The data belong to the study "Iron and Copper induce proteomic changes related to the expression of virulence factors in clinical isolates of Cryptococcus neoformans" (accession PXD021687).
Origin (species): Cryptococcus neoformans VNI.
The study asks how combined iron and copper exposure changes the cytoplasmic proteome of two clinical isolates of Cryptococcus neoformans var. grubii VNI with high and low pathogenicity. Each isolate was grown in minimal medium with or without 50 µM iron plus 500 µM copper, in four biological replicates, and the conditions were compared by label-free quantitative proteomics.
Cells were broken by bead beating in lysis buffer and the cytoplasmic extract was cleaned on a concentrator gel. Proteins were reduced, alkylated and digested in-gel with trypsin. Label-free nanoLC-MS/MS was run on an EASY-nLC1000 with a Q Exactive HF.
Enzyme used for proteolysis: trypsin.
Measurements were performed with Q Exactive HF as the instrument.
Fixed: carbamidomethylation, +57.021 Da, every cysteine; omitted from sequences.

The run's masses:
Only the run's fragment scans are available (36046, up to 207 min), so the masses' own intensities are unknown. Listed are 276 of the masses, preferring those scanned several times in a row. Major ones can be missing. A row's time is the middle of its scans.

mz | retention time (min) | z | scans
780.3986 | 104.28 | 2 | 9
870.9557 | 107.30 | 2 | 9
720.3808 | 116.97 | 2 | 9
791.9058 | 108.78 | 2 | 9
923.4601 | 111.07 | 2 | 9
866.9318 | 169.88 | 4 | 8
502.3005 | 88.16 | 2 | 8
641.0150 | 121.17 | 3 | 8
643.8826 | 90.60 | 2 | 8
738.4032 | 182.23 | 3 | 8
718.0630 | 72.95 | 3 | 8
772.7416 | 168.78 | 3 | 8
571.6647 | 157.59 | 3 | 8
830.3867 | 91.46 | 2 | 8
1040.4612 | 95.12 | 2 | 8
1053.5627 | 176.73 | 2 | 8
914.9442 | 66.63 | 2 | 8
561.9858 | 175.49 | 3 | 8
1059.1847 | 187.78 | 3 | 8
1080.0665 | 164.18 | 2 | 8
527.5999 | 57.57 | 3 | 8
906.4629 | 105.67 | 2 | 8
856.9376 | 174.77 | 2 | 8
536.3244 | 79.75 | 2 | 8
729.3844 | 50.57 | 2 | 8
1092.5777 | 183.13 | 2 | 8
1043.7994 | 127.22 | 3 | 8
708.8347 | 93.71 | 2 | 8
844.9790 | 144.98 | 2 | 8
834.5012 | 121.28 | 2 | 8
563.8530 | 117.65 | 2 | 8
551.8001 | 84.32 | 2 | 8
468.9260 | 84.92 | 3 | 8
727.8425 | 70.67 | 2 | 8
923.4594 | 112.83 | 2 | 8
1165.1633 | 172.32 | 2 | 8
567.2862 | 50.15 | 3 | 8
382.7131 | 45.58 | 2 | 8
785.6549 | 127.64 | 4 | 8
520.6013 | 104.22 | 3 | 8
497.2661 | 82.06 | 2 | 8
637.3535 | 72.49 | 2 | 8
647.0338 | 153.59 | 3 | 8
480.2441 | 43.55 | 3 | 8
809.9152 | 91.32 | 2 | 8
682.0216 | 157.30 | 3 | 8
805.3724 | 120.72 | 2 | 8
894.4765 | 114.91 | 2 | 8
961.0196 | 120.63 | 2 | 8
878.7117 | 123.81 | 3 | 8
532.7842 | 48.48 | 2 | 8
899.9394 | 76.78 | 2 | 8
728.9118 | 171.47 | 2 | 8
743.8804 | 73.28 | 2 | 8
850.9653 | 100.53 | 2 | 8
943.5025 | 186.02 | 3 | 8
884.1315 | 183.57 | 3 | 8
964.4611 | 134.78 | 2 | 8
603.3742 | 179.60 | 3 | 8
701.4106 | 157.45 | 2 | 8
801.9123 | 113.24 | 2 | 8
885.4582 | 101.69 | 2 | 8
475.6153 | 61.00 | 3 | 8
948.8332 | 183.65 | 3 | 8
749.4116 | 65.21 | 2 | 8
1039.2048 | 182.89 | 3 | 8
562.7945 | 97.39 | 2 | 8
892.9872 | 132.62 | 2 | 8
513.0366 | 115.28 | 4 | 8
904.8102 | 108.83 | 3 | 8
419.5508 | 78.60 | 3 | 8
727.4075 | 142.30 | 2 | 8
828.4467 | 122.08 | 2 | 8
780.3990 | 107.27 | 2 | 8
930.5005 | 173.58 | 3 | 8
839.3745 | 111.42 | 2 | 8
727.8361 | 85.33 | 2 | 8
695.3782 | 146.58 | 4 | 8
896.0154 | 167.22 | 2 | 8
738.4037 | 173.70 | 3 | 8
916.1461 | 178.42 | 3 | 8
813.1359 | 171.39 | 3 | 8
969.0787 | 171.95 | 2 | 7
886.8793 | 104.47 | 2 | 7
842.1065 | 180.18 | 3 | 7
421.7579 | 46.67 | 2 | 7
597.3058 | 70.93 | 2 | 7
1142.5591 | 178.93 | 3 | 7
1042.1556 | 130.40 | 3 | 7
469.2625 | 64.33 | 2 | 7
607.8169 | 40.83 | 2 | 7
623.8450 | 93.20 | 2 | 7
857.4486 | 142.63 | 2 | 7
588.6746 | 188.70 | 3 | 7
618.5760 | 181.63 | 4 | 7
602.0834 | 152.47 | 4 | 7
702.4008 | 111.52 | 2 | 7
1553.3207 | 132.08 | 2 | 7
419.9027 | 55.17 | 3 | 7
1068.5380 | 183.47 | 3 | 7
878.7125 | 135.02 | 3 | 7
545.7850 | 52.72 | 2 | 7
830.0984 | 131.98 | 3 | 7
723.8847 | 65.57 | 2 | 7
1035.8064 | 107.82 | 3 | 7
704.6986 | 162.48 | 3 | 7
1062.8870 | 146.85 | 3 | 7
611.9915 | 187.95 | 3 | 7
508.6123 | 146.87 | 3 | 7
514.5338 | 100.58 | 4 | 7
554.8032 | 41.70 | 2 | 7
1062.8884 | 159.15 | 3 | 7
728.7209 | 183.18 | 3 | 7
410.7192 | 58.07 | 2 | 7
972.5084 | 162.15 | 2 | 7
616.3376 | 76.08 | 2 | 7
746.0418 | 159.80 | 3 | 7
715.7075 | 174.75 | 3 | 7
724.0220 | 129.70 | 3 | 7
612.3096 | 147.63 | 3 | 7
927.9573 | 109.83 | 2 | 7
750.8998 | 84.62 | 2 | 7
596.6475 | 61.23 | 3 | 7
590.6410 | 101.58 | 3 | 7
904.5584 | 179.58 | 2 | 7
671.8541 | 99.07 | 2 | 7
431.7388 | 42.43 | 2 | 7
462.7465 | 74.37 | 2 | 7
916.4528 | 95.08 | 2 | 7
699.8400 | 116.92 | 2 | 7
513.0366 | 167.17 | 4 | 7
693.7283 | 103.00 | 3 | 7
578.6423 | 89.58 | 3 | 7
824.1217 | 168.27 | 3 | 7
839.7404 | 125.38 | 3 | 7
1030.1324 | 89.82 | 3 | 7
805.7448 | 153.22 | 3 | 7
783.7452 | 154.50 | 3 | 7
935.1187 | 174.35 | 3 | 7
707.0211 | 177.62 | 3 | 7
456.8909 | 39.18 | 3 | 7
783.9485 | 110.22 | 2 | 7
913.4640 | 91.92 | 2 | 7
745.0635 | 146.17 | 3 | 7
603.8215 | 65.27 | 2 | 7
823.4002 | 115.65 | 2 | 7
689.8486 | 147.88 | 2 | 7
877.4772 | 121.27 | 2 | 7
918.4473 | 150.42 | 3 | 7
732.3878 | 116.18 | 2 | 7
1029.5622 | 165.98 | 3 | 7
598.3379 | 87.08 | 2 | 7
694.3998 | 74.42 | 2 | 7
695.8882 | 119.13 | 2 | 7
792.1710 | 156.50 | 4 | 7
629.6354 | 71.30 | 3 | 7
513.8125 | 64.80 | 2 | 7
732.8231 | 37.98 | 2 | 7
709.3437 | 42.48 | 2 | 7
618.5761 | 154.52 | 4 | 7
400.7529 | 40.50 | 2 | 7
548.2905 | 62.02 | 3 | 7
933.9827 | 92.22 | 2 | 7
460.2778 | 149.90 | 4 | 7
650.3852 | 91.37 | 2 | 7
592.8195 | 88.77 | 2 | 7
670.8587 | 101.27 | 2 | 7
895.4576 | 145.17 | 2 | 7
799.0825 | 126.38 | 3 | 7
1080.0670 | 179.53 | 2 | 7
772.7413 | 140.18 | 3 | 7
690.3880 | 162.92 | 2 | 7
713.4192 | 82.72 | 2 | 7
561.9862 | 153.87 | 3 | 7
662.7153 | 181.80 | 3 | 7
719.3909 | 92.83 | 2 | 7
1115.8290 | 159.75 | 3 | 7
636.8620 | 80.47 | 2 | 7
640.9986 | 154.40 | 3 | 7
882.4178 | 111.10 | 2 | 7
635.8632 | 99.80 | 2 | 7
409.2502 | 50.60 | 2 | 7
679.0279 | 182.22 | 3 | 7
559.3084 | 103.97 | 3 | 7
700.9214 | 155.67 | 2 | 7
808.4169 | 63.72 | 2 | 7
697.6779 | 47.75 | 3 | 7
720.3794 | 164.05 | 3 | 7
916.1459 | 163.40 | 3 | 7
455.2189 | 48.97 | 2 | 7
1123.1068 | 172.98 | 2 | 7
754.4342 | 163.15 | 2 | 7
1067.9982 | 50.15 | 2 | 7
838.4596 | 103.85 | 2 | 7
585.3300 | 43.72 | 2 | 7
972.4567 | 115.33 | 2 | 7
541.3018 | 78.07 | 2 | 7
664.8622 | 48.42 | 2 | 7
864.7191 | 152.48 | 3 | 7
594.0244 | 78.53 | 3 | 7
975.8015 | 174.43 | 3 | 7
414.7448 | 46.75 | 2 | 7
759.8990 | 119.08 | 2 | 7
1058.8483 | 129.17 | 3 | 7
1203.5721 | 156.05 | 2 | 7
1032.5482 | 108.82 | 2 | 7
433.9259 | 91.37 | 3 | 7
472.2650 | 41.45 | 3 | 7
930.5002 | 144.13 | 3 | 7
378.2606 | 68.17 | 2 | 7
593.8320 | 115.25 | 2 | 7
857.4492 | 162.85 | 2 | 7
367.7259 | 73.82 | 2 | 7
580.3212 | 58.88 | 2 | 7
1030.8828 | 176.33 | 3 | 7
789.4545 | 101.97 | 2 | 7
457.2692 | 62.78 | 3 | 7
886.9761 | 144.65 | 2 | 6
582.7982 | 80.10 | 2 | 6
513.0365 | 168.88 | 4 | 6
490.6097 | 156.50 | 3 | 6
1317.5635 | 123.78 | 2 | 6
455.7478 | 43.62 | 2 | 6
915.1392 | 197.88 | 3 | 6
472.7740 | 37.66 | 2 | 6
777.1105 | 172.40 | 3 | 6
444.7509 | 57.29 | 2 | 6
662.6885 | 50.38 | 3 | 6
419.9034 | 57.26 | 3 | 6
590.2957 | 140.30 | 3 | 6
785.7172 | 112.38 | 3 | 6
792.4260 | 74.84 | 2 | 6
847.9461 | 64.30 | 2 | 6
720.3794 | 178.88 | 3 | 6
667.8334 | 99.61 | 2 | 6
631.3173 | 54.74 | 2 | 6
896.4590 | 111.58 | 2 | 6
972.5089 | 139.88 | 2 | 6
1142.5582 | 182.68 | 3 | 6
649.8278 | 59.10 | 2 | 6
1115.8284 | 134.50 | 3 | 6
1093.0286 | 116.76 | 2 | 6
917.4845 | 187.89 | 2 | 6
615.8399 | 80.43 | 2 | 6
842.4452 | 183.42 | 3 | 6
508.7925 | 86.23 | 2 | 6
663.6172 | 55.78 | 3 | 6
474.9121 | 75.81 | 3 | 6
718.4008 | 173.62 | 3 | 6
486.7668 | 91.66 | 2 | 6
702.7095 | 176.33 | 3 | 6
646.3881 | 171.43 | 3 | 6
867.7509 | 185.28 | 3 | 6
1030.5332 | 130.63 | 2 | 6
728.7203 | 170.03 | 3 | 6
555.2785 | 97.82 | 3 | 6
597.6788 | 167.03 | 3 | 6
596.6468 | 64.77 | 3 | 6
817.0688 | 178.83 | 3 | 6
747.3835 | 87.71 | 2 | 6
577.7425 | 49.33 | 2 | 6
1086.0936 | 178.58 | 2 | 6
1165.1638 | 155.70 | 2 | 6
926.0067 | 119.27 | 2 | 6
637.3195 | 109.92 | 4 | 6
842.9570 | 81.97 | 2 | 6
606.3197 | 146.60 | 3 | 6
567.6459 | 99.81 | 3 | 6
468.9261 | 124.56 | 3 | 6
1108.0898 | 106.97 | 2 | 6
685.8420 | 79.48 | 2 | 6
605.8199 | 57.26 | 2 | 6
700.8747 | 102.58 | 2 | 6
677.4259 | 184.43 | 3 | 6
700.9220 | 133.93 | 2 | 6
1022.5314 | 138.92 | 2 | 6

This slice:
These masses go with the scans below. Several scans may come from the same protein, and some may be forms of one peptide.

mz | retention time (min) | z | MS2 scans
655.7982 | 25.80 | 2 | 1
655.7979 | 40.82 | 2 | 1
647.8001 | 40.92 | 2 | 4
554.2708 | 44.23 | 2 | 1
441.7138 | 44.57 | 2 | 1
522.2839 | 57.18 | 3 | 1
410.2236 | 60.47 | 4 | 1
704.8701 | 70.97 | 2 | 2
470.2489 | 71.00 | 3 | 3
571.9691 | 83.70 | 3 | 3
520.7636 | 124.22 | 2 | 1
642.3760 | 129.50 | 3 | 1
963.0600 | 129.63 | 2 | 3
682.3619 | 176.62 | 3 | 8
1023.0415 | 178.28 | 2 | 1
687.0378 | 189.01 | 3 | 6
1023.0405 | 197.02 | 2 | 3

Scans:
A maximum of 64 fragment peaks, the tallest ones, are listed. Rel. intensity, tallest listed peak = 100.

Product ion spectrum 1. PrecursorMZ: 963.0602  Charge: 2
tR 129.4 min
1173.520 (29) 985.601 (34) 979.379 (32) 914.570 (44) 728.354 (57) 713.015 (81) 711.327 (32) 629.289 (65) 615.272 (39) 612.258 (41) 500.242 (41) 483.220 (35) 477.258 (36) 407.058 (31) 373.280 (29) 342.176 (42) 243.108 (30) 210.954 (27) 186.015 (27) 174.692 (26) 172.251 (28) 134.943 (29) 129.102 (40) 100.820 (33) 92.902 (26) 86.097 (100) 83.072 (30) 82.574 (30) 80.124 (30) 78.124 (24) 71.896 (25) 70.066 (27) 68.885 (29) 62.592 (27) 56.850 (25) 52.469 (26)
Peaks accounted for: 373.280 is y3 +LLK, 914.570 is y8, 985.601 is y9 +A, 629.289 is b6, 728.354 is b7 +V, 129.102 is y1-H2O, 483.220 is b5-H2O, 612.258 is b6-NH3, 711.327 is b7-NH3, 342.176 is int(NQV), 70.066 is immonium P, 86.097 is immonium L/I
Best candidate: LDGTNQVVIAPPALYLLK, probability 90%
Source protein: Triosephosphate isomerase (CNAG_02035, J9VT31)

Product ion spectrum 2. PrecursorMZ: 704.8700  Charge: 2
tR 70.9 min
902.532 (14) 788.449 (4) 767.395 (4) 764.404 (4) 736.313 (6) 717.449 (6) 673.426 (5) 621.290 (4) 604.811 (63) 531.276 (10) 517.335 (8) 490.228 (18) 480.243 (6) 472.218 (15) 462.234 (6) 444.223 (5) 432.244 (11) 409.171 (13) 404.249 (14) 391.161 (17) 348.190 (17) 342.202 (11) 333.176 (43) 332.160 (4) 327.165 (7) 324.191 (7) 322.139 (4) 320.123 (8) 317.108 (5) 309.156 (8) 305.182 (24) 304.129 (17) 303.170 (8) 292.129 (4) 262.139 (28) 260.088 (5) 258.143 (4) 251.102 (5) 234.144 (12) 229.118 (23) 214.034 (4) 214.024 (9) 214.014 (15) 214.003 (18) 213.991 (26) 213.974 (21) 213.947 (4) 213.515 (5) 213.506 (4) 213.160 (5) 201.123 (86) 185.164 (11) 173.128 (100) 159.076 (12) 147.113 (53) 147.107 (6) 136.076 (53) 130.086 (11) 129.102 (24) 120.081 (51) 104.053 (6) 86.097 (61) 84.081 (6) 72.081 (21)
Peaks accounted for: 147.113 is y1 +K, 262.139 is y2 +D, 333.176 is y3 +A, 432.244 is y4 +V, 673.426 is y6 +KL, 788.449 is y7 +D, 531.276 is y10 2+ +GDT, 604.811 is y11 2+ +F, 201.123 is b2 +SL, 348.190 is b3 +F, 621.290 is b6 +GDT, 736.313 is b7 +D, 129.102 is y1-H2O, 130.086 is y1-NH3, 480.243 is b9-H2O 2+, 173.128 is a2, 185.164 is int(LV-CO), 213.160 is int(LV), 320.123 is int(FGD), 72.081 is immonium V, 84.081 is immonium K-NH3, 86.097 is immonium L/I, 120.081 is immonium F
Best candidate: SLFGDTDKLVADK, probability 99%
Source protein: Triosephosphate isomerase (CNAG_02035, J9VT31)
Apparently also in the isolation window: GTYSVGQSLIVASK, charge 2, m/z 705.39; its peaks: 159.076 is b2, 234.144 is y2, 305.182 is y3, 322.139 is b3, 404.249 is y4, 409.171 is b4, 517.335 is y5, 717.449 is y7, 902.532 is y9

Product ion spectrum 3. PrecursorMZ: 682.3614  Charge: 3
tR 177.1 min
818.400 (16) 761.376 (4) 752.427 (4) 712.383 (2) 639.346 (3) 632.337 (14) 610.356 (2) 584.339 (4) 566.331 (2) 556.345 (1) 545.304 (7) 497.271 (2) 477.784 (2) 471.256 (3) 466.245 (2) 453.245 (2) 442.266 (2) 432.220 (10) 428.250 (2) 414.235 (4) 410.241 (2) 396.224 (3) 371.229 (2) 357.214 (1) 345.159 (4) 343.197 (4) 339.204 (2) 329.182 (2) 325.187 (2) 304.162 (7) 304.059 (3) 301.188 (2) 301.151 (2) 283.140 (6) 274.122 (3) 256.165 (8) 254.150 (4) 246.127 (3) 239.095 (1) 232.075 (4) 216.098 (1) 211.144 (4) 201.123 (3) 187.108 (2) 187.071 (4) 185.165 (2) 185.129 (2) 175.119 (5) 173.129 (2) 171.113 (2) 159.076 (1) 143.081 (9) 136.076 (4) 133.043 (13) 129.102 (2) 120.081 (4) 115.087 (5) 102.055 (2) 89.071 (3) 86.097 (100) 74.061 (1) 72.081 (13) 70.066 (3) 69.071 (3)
Peaks accounted for: 175.119 is y1 +R, 304.162 is y2 +E, 432.220 is y3 +Q, 545.304 is y4 +L, 632.337 is y5 +S, 761.376 is y6 +E, 818.400 is y7 +G, 466.245 is y8 2+ +I, 143.081 is b2 +AA, 256.165 is b3 +L, 343.197 is b4 +S, 414.235 is b5 +A, 471.256 is b6 +G, 584.339 is b7 +L, 325.187 is b4-H2O, 396.224 is b5-H2O, 453.245 is b6-H2O, 566.331 is b7-H2O, 752.427 is b9-H2O, 115.087 is a2, 556.345 is a7, 159.076 is int(SA), 171.113 is int(GL), 173.129 is int(LS-CO), 185.129 is int(AL), 187.071 is int(GE), 187.108 is int(SV), 201.123 is int(LS), 216.098 is int(SAG), 232.075 is int(AC), 246.127 is int(CI-CO), 274.122 is int(CI), 329.182 is int(SLQ), 345.159 is int(IAC), 357.214 is int(GLSV), 371.229 is int(SVIA), 72.081 is immonium V, 86.097 is immonium L/I, 102.055 is immonium E, 133.043 is immonium C(cam)
Best candidate: AALSAGLSVIACIGESLQER, probability 99%
Source protein: Triosephosphate isomerase (CNAG_02035, J9VT31)

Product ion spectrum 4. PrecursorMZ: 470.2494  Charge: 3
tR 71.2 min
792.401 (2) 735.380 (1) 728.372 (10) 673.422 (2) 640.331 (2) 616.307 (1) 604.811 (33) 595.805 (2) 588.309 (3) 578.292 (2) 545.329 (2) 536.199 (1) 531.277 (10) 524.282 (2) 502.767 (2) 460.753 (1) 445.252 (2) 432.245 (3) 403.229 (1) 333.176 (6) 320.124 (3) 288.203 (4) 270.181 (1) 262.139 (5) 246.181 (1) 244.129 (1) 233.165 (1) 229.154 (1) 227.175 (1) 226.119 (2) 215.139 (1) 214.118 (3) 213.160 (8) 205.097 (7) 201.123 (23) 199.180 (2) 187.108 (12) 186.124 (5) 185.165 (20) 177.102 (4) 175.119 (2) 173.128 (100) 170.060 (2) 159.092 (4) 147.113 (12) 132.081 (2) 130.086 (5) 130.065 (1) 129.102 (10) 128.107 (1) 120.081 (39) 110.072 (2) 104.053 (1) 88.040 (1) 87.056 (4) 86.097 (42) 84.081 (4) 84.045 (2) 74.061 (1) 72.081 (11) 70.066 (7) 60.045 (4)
The same neutral mass as scan 2, at another charge and at about the same time. Shared peaks include scan 2's b2, y1, y2, y3, y4, y6, y10 2+ and y11 2+.
Peaks accounted for: 147.113 is y1 +K, 74.061 is y1 2+, 262.139 is y2 +D, 333.176 is y3 +A, 432.245 is y4 +V, 545.329 is y5 +L, 673.422 is y6 +K, 445.252 is y8 2+ +TD, 502.767 is y9 2+ +D, 531.277 is y10 2+ +G, 604.811 is y11 2+ +F, 201.123 is b2 +SL, 129.102 is y1-H2O, 130.086 is y1-NH3, 244.129 is y2-H2O, 595.805 is y11-H2O 2+, 60.045 is a1, 173.128 is a2, 177.102 is int(FG-CO), 185.165 is int(LV-CO), 205.097 is int(FG), 213.160 is int(LV), 320.124 is int(FGD), 72.081 is immonium V, 84.081 is immonium K-NH3, 86.097 is immonium L/I, 88.040 is immonium D, 120.081 is immonium F
Best candidate: SLFGDTDKLVADK, probability 99%
Source protein: Triosephosphate isomerase (CNAG_02035, J9VT31)

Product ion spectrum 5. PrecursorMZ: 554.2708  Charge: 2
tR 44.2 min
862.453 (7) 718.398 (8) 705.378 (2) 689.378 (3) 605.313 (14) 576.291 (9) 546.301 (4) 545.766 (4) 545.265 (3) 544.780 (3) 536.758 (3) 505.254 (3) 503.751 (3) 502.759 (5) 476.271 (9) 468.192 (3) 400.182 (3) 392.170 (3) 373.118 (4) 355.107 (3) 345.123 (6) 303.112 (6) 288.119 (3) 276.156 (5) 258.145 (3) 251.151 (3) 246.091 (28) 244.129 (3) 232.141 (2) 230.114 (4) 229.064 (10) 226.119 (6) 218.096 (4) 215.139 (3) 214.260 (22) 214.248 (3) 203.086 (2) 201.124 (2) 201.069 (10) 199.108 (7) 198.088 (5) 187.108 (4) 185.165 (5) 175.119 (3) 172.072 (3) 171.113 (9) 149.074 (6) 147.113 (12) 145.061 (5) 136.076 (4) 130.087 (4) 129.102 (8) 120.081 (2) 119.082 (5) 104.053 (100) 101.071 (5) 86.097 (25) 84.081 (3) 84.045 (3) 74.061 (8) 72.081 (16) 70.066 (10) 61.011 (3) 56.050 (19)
Peaks accounted for: 147.113 is y1 +K, 276.156 is y2 +E, 476.271 is y4 +SI, 605.313 is y5 +E, 718.398 is y6 +L, 862.453 is y8 +GS, 246.091 is b2 +MN, 303.112 is b3 +G, 129.102 is y1-H2O, 130.087 is y1-NH3, 258.145 is y2-H2O, 229.064 is b2-NH3, 373.118 is b4-NH3, 218.096 is a2, 545.265 is precursor-H2O 2+, 145.061 is int(GS), 172.072 is int(NG), 201.124 is int(SL), 84.045 is immonium E-H2O, 84.081 is immonium K-NH3, 86.097 is immonium L/I, 104.053 is immonium M
Best candidate: MNGSLESIEK, probability 99%
Source protein: Triosephosphate isomerase (CNAG_02035, J9VT31)

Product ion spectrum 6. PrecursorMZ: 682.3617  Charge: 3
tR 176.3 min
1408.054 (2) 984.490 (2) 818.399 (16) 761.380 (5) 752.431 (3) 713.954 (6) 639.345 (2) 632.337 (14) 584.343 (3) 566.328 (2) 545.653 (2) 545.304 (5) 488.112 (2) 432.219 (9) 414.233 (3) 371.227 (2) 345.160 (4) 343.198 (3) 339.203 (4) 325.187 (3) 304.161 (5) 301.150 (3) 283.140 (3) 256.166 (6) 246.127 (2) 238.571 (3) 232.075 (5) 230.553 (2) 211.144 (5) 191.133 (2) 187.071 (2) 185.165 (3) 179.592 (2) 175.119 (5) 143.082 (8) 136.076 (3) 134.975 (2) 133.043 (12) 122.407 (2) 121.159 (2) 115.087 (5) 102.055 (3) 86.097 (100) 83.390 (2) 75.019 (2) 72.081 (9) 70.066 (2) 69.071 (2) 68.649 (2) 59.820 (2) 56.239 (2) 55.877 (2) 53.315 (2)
The same precursor as scan 3. Shared peaks include that scan's b7, y1, y2, y3, y4, y5, y6 and y7.
Peaks accounted for: 175.119 is y1 +R, 304.161 is y2 +E, 432.219 is y3 +Q, 545.304 is y4 +L, 632.337 is y5 +S, 761.380 is y6 +E, 818.399 is y7 +G, 143.082 is b2 +AA, 256.166 is b3 +L, 343.198 is b4 +S, 414.233 is b5 +A, 584.343 is b7 +GL, 325.187 is b4-H2O, 566.328 is b7-H2O, 752.431 is b9-H2O, 115.087 is a2, 187.071 is int(GE), 232.075 is int(AC), 345.160 is int(IAC), 371.227 is int(SVIA), 72.081 is immonium V, 86.097 is immonium L/I, 102.055 is immonium E, 133.043 is immonium C(cam)
Best candidate: AALSAGLSVIACIGESLQER, probability 99%
Source protein: Triosephosphate isomerase (CNAG_02035, J9VT31)

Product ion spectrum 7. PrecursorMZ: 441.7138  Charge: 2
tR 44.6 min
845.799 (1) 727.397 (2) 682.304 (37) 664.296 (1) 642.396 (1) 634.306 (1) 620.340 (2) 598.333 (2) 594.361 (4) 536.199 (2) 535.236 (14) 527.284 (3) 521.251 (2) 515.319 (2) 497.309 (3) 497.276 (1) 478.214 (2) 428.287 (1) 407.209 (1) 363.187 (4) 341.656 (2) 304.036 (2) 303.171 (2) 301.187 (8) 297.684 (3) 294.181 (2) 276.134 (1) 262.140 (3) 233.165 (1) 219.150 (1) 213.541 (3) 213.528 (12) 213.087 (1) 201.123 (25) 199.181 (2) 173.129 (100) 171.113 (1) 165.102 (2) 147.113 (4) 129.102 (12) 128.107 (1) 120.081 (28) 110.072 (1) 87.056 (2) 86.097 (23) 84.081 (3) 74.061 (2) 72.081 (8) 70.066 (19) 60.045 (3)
Relative to scan 2, this peptide measures about 526.31 Da lighter. Recurring here: scan 2's b2, y1 and y2. Shifted by that mass, divided by the ion's charge: scan 2's y11 2+ to 341.656 (y6 2+ here).
Peaks accounted for: 147.113 is y1 +K, 262.140 is y2 +D, 363.187 is y3 +T, 478.214 is y4 +D, 535.236 is y5 +G, 682.304 is y6 +F, 341.656 is y6 2+, 201.123 is b2 +SL, 129.102 is y1-H2O, 664.296 is y6-H2O, 60.045 is a1, 173.129 is a2, 74.061 is immonium T, 84.081 is immonium K-NH3, 86.097 is immonium L/I, 120.081 is immonium F
Best candidate: SLFGDTDK, probability 99%
Source protein: Triosephosphate isomerase (CNAG_02035, J9VT31)
Apparently also in the isolation window: SIKVSPDPPVPGK, charge 3, m/z 440.92; its peaks: 301.187 is y3, 428.287 is b4, 497.309 is y5, 515.319 is b5, 594.361 is y6, 727.397 is b7

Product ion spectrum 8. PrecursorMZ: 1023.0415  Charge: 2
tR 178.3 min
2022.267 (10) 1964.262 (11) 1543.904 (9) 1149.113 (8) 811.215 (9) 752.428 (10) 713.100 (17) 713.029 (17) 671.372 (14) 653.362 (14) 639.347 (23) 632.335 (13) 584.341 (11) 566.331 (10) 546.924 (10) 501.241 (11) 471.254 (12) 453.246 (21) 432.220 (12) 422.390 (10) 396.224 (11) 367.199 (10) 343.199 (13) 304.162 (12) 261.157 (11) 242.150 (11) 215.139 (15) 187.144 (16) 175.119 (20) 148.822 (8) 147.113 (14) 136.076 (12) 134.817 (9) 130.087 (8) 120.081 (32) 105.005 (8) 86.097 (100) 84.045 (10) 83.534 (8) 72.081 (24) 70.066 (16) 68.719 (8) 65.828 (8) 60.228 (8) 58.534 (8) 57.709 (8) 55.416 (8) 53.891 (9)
Same neutral mass as scan 6, in a different charge state, but 2 min later. Recurring here: that scan's b4, b7, y1, y2, y3 and y5.
Peaks accounted for: 175.119 is y1 +R, 304.162 is y2 +E, 432.220 is y3 +Q, 632.335 is y5 +SL, 343.199 is b4, 471.254 is b6 +AG, 584.341 is b7 +L, 671.372 is b8 +S, 396.224 is b5-H2O, 453.246 is b6-H2O, 566.331 is b7-H2O, 653.362 is b8-H2O, 752.428 is b9-H2O, 242.150 is int(LQ), 72.081 is immonium V, 84.045 is immonium E-H2O, 86.097 is immonium L/I
Best candidate: AALSAGLSVIACIGESLQER, probability 90%
Source protein: Triosephosphate isomerase (CNAG_02035, J9VT31)

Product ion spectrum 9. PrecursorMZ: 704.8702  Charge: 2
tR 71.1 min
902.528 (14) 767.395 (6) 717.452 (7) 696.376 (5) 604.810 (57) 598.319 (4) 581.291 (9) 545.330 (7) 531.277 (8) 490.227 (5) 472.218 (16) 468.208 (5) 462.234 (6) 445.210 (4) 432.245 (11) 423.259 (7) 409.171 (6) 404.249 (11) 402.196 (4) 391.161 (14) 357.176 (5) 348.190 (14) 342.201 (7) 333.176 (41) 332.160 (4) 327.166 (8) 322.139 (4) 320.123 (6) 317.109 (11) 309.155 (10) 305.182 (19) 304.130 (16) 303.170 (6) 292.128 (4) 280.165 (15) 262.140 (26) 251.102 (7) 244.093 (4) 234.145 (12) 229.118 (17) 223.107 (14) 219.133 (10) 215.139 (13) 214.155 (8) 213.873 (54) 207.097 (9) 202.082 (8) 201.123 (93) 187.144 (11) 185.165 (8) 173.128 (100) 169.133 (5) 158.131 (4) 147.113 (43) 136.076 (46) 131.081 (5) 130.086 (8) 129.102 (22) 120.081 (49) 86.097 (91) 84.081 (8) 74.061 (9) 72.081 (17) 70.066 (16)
Same precursor as scan 2 and at about the same time. Shared peaks include scan 2's b2, b3, y1, y2, y3, y4, y10 2+ and y11 2+.
Peaks accounted for: 147.113 is y1 +K, 262.140 is y2 +D, 333.176 is y3 +A, 432.245 is y4 +V, 545.330 is y5 +L, 531.277 is y10 2+, 604.810 is y11 2+ +F, 201.123 is b2 +SL, 348.190 is b3 +F, 129.102 is y1-H2O, 130.086 is y1-NH3, 173.128 is a2, 320.123 is int(FGD), 72.081 is immonium V, 74.061 is immonium T, 84.081 is immonium K-NH3, 86.097 is immonium L/I, 120.081 is immonium F
Best candidate: SLFGDTDKLVADK, probability 99%
Source protein: Triosephosphate isomerase (CNAG_02035, J9VT31)
Apparently also in the isolation window: GTYSVGQSLIVASK, charge 2, m/z 705.39; its peaks: 234.145 is y2, 305.182 is y3, 322.139 is b3, 404.249 is y4, 409.171 is b4, 717.452 is y7, 902.528 is y9

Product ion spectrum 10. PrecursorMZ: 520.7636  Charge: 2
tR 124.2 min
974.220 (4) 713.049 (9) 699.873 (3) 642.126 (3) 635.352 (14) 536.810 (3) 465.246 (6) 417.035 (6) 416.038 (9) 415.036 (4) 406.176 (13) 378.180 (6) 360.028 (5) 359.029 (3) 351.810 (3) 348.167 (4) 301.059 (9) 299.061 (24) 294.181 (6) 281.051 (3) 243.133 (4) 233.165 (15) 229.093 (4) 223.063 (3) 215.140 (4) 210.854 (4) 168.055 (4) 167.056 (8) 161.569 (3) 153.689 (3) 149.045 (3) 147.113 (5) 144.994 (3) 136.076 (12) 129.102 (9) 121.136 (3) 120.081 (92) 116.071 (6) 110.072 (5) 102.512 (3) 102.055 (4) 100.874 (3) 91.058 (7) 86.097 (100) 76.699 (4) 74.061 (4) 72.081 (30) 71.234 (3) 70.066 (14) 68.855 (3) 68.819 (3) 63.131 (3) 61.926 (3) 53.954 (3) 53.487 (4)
Peaks accounted for: 147.113 is y1 +K, 294.181 is y2 +F, 465.246 is y4 +GN, 635.352 is y6 +IG, 406.176 is b3 +[-17.0265]-QFF, 129.102 is y1-H2O, 378.180 is a3, 229.093 is int(GGN), 86.097 is immonium L/I, 120.081 is immonium F
Best candidate: [-17.0265]-QFFIGGNFK, probability 99%
Source protein: Triosephosphate isomerase (CNAG_02035, J9VT31)

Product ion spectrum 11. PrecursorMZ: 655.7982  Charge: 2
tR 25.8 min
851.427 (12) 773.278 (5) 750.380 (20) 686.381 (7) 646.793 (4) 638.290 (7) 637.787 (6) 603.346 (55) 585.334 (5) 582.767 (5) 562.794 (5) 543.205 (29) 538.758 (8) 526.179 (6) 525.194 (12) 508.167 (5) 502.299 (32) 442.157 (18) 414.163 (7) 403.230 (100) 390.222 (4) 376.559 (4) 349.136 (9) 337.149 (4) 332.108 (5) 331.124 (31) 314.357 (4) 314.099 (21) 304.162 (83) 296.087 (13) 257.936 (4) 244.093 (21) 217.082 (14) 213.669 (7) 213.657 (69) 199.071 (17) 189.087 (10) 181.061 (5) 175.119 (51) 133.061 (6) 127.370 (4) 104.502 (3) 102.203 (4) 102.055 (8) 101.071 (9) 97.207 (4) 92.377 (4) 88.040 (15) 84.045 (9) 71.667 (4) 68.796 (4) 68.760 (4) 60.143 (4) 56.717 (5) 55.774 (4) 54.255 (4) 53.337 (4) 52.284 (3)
Peaks accounted for: 175.119 is y1 +R, 304.162 is y2 +E, 403.230 is y3 +V, 502.299 is y4 +V, 603.346 is y5 +T, 750.380 is y6 +M[+15.9949], 851.427 is y7 +T, 217.082 is b2 +ES, 332.108 is b3 +D, 585.334 is y5-H2O, 686.381 is y6-CH4SO, 538.758 is y9-H2O 2+, 582.767 is y10-NH3 2+, 199.071 is b2-H2O, 314.099 is b3-H2O, 442.157 is b4-H2O, 543.205 is b5-H2O, 102.055 is a1, 189.087 is a2, 646.793 is precursor-H2O 2+, 244.093 is int(DQ), 331.124 is int(SDQ), 84.045 is immonium E-H2O, 88.040 is immonium D, 101.071 is immonium Q
Best candidate: ESDQTM[+15.9949]TVVER, probability 99%
Source protein: Triosephosphate isomerase (CNAG_02035, J9VT31)

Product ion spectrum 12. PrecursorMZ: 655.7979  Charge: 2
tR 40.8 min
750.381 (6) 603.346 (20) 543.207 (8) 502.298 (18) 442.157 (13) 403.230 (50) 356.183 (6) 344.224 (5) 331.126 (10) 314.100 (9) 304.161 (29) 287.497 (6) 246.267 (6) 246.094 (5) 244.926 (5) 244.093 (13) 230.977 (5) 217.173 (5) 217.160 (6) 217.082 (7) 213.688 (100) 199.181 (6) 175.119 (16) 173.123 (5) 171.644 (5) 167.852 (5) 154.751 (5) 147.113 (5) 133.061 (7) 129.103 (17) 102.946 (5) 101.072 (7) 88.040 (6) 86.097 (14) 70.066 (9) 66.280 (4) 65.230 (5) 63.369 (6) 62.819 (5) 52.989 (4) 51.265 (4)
Same precursor as scan 11, but 15 min later. Recurring here: that scan's b2, y1, y2, y3, y4, y5 and y6.
Peaks accounted for: 175.119 is y1 +R, 304.161 is y2 +E, 403.230 is y3 +V, 502.298 is y4 +V, 603.346 is y5 +T, 750.381 is y6 +M[+15.9949], 217.082 is b2 +ES, 314.100 is b3-H2O, 442.157 is b4-H2O, 543.207 is b5-H2O, 331.126 is int(SDQ), 88.040 is immonium D, 101.072 is immonium Q
Best candidate: ESDQTM[+15.9949]TVVER, probability 99%
Source protein: Triosephosphate isomerase (CNAG_02035, J9VT31)

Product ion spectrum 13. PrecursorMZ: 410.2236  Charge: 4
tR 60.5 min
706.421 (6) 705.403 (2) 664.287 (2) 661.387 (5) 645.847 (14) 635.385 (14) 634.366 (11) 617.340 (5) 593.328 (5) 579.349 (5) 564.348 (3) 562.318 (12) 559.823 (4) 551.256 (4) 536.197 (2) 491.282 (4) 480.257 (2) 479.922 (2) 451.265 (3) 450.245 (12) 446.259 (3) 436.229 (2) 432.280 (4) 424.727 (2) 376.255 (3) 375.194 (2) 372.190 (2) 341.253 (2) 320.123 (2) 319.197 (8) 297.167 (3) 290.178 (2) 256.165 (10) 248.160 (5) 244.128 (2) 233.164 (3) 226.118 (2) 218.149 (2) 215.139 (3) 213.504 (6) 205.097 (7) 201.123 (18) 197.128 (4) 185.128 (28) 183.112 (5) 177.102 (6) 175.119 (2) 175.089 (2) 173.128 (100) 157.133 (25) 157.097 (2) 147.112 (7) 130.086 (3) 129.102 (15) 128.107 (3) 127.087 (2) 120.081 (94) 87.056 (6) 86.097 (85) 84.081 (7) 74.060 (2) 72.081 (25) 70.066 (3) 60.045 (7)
Against scan 4, the neutral mass is about 229.14 Da heavier. Shared peaks include that scan's b2, y1 and y1 2+. Shifted by that mass, divided by the ion's charge: scan 4's y2 to 491.282 (y4 here), y3 to 562.318 (y5 here), y4 to 661.387 (y6 here), y8 2+ to 559.823 (y10 2+ here), y9 2+ to 617.340 (y11 2+ here).
Peaks accounted for: 147.112 is y1 +K, 74.060 is y1 2+, 248.160 is y2 +T, 376.255 is y3 +K, 491.282 is y4 +D, 562.318 is y5 +A, 661.387 is y6 +V, 559.823 is y10 2+, 617.340 is y11 2+ +D, 645.847 is y12 2+ +G, 479.922 is y13 3+ +F, 201.123 is b2 +SL, 129.102 is y1-H2O, 130.086 is y1-NH3, 183.112 is b2-H2O, 60.045 is a1, 173.128 is a2, 177.102 is int(FG-CO), 205.097 is int(FG), 244.128 is int(DK), 320.123 is int(FGD), 341.253 is int(KLV), 72.081 is immonium V, 84.081 is immonium K-NH3, 86.097 is immonium L/I, 120.081 is immonium F, 480.257 is y13 3+ isotope
Best candidate: SLFGDTDKLVADKTK, probability 99%
Source protein: Triosephosphate isomerase (CNAG_02035, J9VT31)

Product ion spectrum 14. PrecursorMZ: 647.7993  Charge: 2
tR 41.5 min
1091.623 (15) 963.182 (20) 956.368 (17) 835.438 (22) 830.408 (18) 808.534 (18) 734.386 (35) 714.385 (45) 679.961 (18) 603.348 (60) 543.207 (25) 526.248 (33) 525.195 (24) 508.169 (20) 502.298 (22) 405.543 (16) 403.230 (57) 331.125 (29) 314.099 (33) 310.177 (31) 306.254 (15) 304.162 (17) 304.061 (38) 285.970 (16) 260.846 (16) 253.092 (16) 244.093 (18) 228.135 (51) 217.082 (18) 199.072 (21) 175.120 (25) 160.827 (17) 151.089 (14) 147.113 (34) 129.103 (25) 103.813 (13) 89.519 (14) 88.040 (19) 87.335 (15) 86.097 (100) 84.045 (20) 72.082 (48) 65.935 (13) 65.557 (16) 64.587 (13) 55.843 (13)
Relative to scan 12, the neutral mass is about 16.00 Da lighter. Recurring here: that scan's b2, y1, y2, y3, y4 and y5. Shifted by that mass: that scan's y6 to 734.386.
Peaks accounted for: 175.120 is y1 +R, 304.162 is y2 +E, 403.230 is y3 +V, 502.298 is y4 +V, 603.348 is y5 +T, 734.386 is y6 +M, 835.438 is y7 +T, 217.082 is b2 +ES, 199.072 is b2-H2O, 314.099 is b3-H2O, 543.207 is b5-H2O, 331.125 is int(SDQ), 72.082 is immonium V, 84.045 is immonium E-H2O, 88.040 is immonium D
Best candidate: ESDQTMTVVER, probability 99%
Source protein: Triosephosphate isomerase (CNAG_02035, J9VT31)

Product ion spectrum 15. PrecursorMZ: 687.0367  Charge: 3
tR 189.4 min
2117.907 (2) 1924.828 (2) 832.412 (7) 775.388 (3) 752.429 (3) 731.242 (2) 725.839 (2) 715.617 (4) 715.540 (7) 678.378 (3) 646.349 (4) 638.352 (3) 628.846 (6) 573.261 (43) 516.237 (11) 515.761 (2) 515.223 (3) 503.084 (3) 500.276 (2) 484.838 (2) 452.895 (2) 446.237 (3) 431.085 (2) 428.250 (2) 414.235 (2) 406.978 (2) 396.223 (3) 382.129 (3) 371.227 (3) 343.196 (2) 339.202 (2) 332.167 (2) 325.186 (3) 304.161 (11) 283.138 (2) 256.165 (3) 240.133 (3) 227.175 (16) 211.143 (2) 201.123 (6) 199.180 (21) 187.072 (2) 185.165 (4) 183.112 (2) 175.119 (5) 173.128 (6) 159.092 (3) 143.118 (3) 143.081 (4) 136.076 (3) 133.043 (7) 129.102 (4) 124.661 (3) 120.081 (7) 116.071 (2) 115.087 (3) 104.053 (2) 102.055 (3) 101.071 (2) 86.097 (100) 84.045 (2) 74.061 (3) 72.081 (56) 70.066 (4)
Peaks accounted for: no ion series assigned
Best candidate: unassigned

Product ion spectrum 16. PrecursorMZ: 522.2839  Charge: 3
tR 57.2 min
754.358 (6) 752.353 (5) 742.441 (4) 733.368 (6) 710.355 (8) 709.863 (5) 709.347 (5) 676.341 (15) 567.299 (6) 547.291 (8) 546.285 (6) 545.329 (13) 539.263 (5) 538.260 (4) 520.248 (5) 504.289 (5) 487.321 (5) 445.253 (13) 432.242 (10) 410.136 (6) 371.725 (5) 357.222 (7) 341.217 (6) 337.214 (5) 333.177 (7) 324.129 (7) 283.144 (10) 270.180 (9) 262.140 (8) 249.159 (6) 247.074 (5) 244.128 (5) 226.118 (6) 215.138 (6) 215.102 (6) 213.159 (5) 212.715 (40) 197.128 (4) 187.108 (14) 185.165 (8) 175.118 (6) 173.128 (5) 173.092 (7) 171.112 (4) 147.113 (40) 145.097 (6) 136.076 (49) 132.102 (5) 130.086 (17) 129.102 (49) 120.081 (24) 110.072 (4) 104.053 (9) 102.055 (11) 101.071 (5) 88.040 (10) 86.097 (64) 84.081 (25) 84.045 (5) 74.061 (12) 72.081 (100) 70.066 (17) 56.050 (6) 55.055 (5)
Compared with scan 4, this peptide measures about 156.10 Da heavier. Shared peaks include that scan's y1, y1 2+, y2, y3, y4, y5 and y8 2+. Shifted by that mass: that scan's b2 to 357.222 (b3 here).
Peaks accounted for: 147.113 is y1 +K, 74.061 is y1 2+, 262.140 is y2 +D, 333.177 is y3 +A, 432.242 is y4 +V, 545.329 is y5 +L, 337.214 is y6 2+ +K, 445.253 is y8 2+ +TD, 357.222 is b3 +RSL, 504.289 is b4 +F, 676.341 is b6 +GD, 567.299 is b10 2+, 709.863 is b13 2+ +VAD, 129.102 is y1-H2O, 130.086 is y1-NH3, 244.128 is y2-H2O, 171.112 is int(VA), 185.165 is int(LV-CO), 213.159 is int(LV), 72.081 is immonium V, 84.081 is immonium K-NH3, 86.097 is immonium L/I, 88.040 is immonium D, 120.081 is immonium F
Best candidate: RSLFGDTDKLVADK, probability 99%
Source protein: Triosephosphate isomerase (CNAG_02035, J9VT31)

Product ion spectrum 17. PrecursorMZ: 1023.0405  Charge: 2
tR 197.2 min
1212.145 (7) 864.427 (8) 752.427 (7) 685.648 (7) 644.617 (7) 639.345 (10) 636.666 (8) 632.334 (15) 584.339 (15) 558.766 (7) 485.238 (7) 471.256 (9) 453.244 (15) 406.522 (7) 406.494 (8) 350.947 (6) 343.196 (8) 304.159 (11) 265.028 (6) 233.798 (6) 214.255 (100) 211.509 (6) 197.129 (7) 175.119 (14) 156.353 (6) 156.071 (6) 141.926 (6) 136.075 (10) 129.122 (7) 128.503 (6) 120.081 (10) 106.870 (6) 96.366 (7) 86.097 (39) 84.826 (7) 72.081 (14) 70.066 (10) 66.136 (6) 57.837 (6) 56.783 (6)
Same precursor as scan 8, but 19 min later. Shared peaks include scan 8's b4, b6, b7, y1, y2 and y5.
Peaks accounted for: 175.119 is y1 +R, 304.159 is y2 +E, 632.334 is y5 +SLQ, 343.196 is b4, 471.256 is b6 +AG, 584.339 is b7 +L, 453.244 is b6-H2O, 752.427 is b9-H2O, 72.081 is immonium V, 86.097 is immonium L/I
Best candidate: AALSAGLSVIACIGESLQER, probability 90%
Source protein: Triosephosphate isomerase (CNAG_02035, J9VT31)

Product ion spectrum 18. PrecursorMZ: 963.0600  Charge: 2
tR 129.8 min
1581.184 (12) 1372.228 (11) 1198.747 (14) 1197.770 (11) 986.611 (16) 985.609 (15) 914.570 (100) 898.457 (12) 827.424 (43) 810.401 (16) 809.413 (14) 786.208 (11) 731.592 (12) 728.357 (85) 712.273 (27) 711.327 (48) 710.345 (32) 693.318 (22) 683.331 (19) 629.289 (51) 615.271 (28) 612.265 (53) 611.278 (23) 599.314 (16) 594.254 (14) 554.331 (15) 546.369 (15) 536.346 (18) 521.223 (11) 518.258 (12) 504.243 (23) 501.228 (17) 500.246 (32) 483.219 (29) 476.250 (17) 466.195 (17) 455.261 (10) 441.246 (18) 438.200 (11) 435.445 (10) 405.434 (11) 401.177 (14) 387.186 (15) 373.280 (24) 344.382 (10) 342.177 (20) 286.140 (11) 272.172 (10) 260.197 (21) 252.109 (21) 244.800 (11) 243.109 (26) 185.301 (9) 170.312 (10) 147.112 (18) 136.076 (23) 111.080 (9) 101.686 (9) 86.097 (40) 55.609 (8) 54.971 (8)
The same precursor as scan 1 and at about the same time. Shared peaks include that scan's b6, b7, y3, y8 and y9.
Peaks accounted for: 147.112 is y1 +K, 260.197 is y2 +L, 373.280 is y3 +L, 536.346 is y4 +Y, 914.570 is y8, 985.609 is y9 +A, 1197.770 is y11 +VI, 286.140 is b3 +LDG, 387.186 is b4 +T, 501.228 is b5 +N, 629.289 is b6 +Q, 728.357 is b7 +V, 827.424 is b8 +V, 483.219 is b5-H2O, 611.278 is b6-H2O, 612.265 is b6-NH3, 710.345 is b7-H2O, 711.327 is b7-NH3, 809.413 is b8-H2O, 810.401 is b8-NH3, 243.109 is int(NQ), 342.177 is int(NQV), 401.177 is int(GTNQ), 441.246 is int(NQVV), 86.097 is immonium L/I, 136.076 is immonium Y, 986.611 is y9 isotope
Best candidate: LDGTNQVVIAPPALYLLK, probability 99%
Source protein: Triosephosphate isomerase (CNAG_02035, J9VT31)

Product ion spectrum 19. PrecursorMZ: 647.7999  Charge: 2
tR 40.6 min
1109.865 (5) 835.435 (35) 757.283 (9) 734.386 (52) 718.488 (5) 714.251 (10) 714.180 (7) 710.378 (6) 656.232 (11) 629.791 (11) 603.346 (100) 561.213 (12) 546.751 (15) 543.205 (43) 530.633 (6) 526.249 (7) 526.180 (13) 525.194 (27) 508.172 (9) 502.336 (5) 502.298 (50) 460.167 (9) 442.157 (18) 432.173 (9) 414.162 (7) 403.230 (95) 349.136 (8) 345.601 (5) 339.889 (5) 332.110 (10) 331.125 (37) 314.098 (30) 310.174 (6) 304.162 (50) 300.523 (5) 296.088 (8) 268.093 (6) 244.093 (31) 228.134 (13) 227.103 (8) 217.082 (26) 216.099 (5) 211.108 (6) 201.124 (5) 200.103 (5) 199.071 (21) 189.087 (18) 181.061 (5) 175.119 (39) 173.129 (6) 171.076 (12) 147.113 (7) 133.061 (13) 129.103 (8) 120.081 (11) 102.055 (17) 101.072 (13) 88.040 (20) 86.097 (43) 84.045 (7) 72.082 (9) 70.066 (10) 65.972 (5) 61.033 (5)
Same precursor as scan 14. The peaks in common include that scan's b2, y1, y2, y3, y4, y5, y6 and y7.
Peaks accounted for: 175.119 is y1 +R, 304.162 is y2 +E, 403.230 is y3 +V, 502.298 is y4 +V, 603.346 is y5 +T, 734.386 is y6 +M, 835.435 is y7 +T, 217.082 is b2 +ES, 332.110 is b3 +D, 460.167 is b4 +Q, 561.213 is b5 +T, 199.071 is b2-H2O, 314.098 is b3-H2O, 442.157 is b4-H2O, 543.205 is b5-H2O, 102.055 is a1, 189.087 is a2, 432.173 is a4, 173.129 is int(TV-CO), 201.124 is int(TV), 216.099 is int(DQ-CO), 244.093 is int(DQ), 331.125 is int(SDQ), 72.082 is immonium V, 84.045 is immonium E-H2O, 88.040 is immonium D, 101.072 is immonium Q
Best candidate: ESDQTMTVVER, probability 99%
Source protein: Triosephosphate isomerase (CNAG_02035, J9VT31)

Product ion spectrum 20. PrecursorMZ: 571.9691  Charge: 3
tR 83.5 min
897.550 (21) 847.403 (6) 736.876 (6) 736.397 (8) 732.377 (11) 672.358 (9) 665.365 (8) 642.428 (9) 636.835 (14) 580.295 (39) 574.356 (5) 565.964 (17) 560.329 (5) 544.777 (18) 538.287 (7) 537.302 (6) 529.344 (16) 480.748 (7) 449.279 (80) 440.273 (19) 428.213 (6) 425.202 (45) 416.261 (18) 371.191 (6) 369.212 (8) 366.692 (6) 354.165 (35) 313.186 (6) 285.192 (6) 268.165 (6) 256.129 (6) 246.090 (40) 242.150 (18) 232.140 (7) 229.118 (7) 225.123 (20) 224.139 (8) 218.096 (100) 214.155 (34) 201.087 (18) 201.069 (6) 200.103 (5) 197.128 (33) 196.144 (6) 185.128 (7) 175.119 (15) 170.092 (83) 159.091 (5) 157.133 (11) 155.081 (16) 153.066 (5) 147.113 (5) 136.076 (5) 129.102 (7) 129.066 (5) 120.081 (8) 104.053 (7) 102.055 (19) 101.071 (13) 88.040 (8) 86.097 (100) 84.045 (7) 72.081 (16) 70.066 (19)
Peaks accounted for: 175.119 is y1 +R, 560.329 is y4 +AWK, 732.377 is y6 +GD, 366.692 is y6 2+, 847.403 is y7 +D, 480.748 is y8 2+ +I, 544.777 is y10 2+ +GA, 580.295 is y11 2+ +A, 636.835 is y12 2+ +I, 672.358 is y13 2+ +A, 736.876 is y14 2+ +E, 242.150 is b2 +QL, 371.191 is b3 +E, 224.139 is b2-H2O, 225.123 is b2-NH3, 354.165 is b3-NH3, 425.202 is b4-NH3, 537.302 is b5-H2O, 538.287 is b5-NH3, 665.365 is b7-H2O, 736.397 is b8-H2O, 101.071 is a1, 214.155 is a2, 565.964 is precursor-H2O 3+, 129.066 is int(AG), 157.133 is int(AI-CO), 185.128 is int(AI), 200.103 is int(AGA), 201.087 is int(EA), 229.118 is int(ID), 313.186 is int(AIAG), 84.045 is immonium E-H2O, 86.097 is immonium L/I, 88.040 is immonium D, 102.055 is immonium E, 159.091 is immonium W
Best candidate: QLEAIAGAIDGDAWKR, probability 99%
Source protein: Triosephosphate isomerase (CNAG_02035, J9VT31)
Apparently also in the isolation window: NMPGTLIALGR, charge 2, m/z 571.82; its peaks: 232.140 is y2, 246.090 is b2, 416.261 is y4, 529.344 is y5, 642.428 is y6, 897.550 is y9

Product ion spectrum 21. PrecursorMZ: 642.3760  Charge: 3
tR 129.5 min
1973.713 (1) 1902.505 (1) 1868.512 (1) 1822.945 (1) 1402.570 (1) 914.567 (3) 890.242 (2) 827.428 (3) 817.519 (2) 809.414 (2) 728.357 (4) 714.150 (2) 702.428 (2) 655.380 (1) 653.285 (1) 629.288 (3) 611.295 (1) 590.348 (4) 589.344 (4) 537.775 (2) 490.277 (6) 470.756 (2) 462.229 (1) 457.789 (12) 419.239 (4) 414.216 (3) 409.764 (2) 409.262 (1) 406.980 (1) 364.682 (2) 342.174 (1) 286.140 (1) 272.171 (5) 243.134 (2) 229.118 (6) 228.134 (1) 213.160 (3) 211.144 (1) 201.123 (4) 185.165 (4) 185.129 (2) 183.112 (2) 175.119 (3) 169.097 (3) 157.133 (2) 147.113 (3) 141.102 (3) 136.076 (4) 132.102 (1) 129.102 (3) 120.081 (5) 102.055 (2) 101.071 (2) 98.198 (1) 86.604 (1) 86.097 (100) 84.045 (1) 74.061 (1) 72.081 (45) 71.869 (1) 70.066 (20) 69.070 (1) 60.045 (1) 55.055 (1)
The same neutral mass as scan 1, at another charge and at about the same time. Shared peaks include that scan's b6, b7 and y8.
Peaks accounted for: 147.113 is y1 +K, 74.061 is y1 2+, 817.519 is y7, 409.262 is y7 2+, 914.567 is y8 +P, 457.789 is y8 2+, 229.118 is b2 +LD, 286.140 is b3 +G, 629.288 is b6 +TNQ, 728.357 is b7 +V, 827.428 is b8 +V, 129.102 is y1-H2O, 809.414 is b8-H2O, 201.123 is a2, 141.102 is int(AP-CO), 157.133 is int(IA-CO), 169.097 is int(AP), 185.129 is int(IA), 185.165 is int(VI-CO), 213.160 is int(VI), 228.134 is int(QV), 342.174 is int(NQV), 655.380 is int(PPALYL), 70.066 is immonium P, 72.081 is immonium V, 84.045 is immonium Q-NH3, 86.097 is immonium L/I, 101.071 is immonium Q, 136.076 is immonium Y
Best candidate: LDGTNQVVIAPPALYLLK, probability 90%
Source protein: Triosephosphate isomerase (CNAG_02035, J9VT31)

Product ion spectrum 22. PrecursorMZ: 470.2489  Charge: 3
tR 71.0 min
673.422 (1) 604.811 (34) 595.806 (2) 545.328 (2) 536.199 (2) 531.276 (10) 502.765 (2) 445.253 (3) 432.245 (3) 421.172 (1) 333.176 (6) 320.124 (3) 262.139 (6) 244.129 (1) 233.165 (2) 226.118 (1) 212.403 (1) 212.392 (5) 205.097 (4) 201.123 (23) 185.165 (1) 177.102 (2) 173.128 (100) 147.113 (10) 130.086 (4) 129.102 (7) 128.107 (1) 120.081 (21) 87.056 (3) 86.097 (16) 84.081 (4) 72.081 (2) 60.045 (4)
The same neutral mass as scan 2, at another charge and at about the same time. The peaks in common include scan 2's b2, y1, y2, y3, y4, y6, y10 2+ and y11 2+.
Peaks accounted for: 147.113 is y1 +K, 262.139 is y2 +D, 333.176 is y3 +A, 432.245 is y4 +V, 545.328 is y5 +L, 673.422 is y6 +K, 445.253 is y8 2+ +TD, 502.765 is y9 2+ +D, 531.276 is y10 2+ +G, 604.811 is y11 2+ +F, 201.123 is b2 +SL, 129.102 is y1-H2O, 130.086 is y1-NH3, 244.129 is y2-H2O, 595.806 is y11-H2O 2+, 60.045 is a1, 173.128 is a2, 177.102 is int(FG-CO), 205.097 is int(FG), 320.124 is int(FGD), 421.172 is int(FGDT), 72.081 is immonium V, 84.081 is immonium K-NH3, 86.097 is immonium L/I, 120.081 is immonium F
Best candidate: SLFGDTDKLVADK, probability 99%
Source protein: Triosephosphate isomerase (CNAG_02035, J9VT31)

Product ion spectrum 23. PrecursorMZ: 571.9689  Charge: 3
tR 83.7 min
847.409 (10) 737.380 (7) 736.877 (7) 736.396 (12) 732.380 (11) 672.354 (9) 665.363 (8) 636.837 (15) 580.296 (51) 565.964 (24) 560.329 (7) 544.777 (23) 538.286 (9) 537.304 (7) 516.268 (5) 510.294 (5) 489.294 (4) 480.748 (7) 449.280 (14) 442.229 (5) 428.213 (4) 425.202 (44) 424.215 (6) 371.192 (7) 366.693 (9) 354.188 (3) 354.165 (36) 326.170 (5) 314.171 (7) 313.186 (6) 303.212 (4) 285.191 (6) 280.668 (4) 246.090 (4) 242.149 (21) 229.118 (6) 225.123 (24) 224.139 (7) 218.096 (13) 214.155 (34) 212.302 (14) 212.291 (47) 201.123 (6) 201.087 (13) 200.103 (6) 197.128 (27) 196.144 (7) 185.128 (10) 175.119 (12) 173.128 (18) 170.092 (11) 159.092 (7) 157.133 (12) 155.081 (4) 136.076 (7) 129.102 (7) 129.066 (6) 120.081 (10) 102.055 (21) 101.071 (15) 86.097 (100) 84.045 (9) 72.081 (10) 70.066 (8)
Same precursor as scan 20 and at about the same time. Recurring here: scan 20's y6 2+, y7, y8 2+, y10 2+, y11 2+, y12 2+, y13 2+ and y14 2+.
Peaks accounted for: 175.119 is y1 +R, 303.212 is y2 +K, 489.294 is y3 +W, 560.329 is y4 +A, 280.668 is y4 2+, 732.380 is y6 +GD, 366.693 is y6 2+, 847.409 is y7 +D, 480.748 is y8 2+ +I, 516.268 is y9 2+ +A, 544.777 is y10 2+ +G, 580.296 is y11 2+ +A, 636.837 is y12 2+ +I, 672.354 is y13 2+ +A, 736.877 is y14 2+ +E, 242.149 is b2 +QL, 371.192 is b3 +E, 442.229 is b4 +A, 224.139 is b2-H2O, 225.123 is b2-NH3, 354.165 is b3-NH3, 424.215 is b4-H2O, 425.202 is b4-NH3, 537.304 is b5-H2O, 538.286 is b5-NH3, 665.363 is b7-H2O, 736.396 is b8-H2O, 737.380 is b8-NH3, 101.071 is a1, 214.155 is a2, 565.964 is precursor-H2O 3+, 129.066 is int(AG), 157.133 is int(AI-CO), 185.128 is int(AI), 200.103 is int(AGA), 201.087 is int(EA), 201.123 is int(ID-CO), 229.118 is int(ID), 313.186 is int(AIAG), 314.171 is int(LEA), 84.045 is immonium E-H2O, 86.097 is immonium L/I, 102.055 is immonium E, 159.092 is immonium W
Best candidate: QLEAIAGAIDGDAWKR, probability 99%
Source protein: Triosephosphate isomerase (CNAG_02035, J9VT31)

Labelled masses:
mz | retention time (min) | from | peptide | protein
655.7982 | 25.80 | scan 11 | ESDQTM[+15.9949]TVVER | Triosephosphate isomerase (J9VT31)
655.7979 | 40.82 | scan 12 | ESDQTM[+15.9949]TVVER | Triosephosphate isomerase (J9VT31)
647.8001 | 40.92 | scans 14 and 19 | ESDQTMTVVER | Triosephosphate isomerase (J9VT31)
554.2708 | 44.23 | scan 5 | MNGSLESIEK | Triosephosphate isomerase (J9VT31)
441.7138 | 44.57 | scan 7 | SLFGDTDK | Triosephosphate isomerase (J9VT31)
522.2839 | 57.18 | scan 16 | RSLFGDTDKLVADK | Triosephosphate isomerase (J9VT31)
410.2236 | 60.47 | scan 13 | SLFGDTDKLVADKTK | Triosephosphate isomerase (J9VT31)
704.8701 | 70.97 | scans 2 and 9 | SLFGDTDKLVADK | Triosephosphate isomerase (J9VT31)
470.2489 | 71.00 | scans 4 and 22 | SLFGDTDKLVADK | Triosephosphate isomerase (J9VT31)
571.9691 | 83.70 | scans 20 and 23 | QLEAIAGAIDGDAWKR | Triosephosphate isomerase (J9VT31)
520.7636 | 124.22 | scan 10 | [-17.0265]-QFFIGGNFK | Triosephosphate isomerase (J9VT31)
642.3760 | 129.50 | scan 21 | LDGTNQVVIAPPALYLLK | Triosephosphate isomerase (J9VT31)
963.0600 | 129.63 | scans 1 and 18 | LDGTNQVVIAPPALYLLK | Triosephosphate isomerase (J9VT31)
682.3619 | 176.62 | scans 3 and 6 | AALSAGLSVIACIGESLQER | Triosephosphate isomerase (J9VT31)
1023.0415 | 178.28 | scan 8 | AALSAGLSVIACIGESLQER | Triosephosphate isomerase (J9VT31)
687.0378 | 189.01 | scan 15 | unknown | -
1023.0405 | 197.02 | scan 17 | AALSAGLSVIACIGESLQER | Triosephosphate isomerase (J9VT31)

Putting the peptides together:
- Scans 1, 2, 3, 4, 5, 6, 7, 8, 9, 10, 11, 12, 13, 14, 16, 17, 18, 19, 20, 21, 22 and 23: 10 peptides of Triosephosphate isomerase (CNAG_02035, J9VT31). These scans cover residues 4-22, 32-49 and 98-160 of its 251 residues.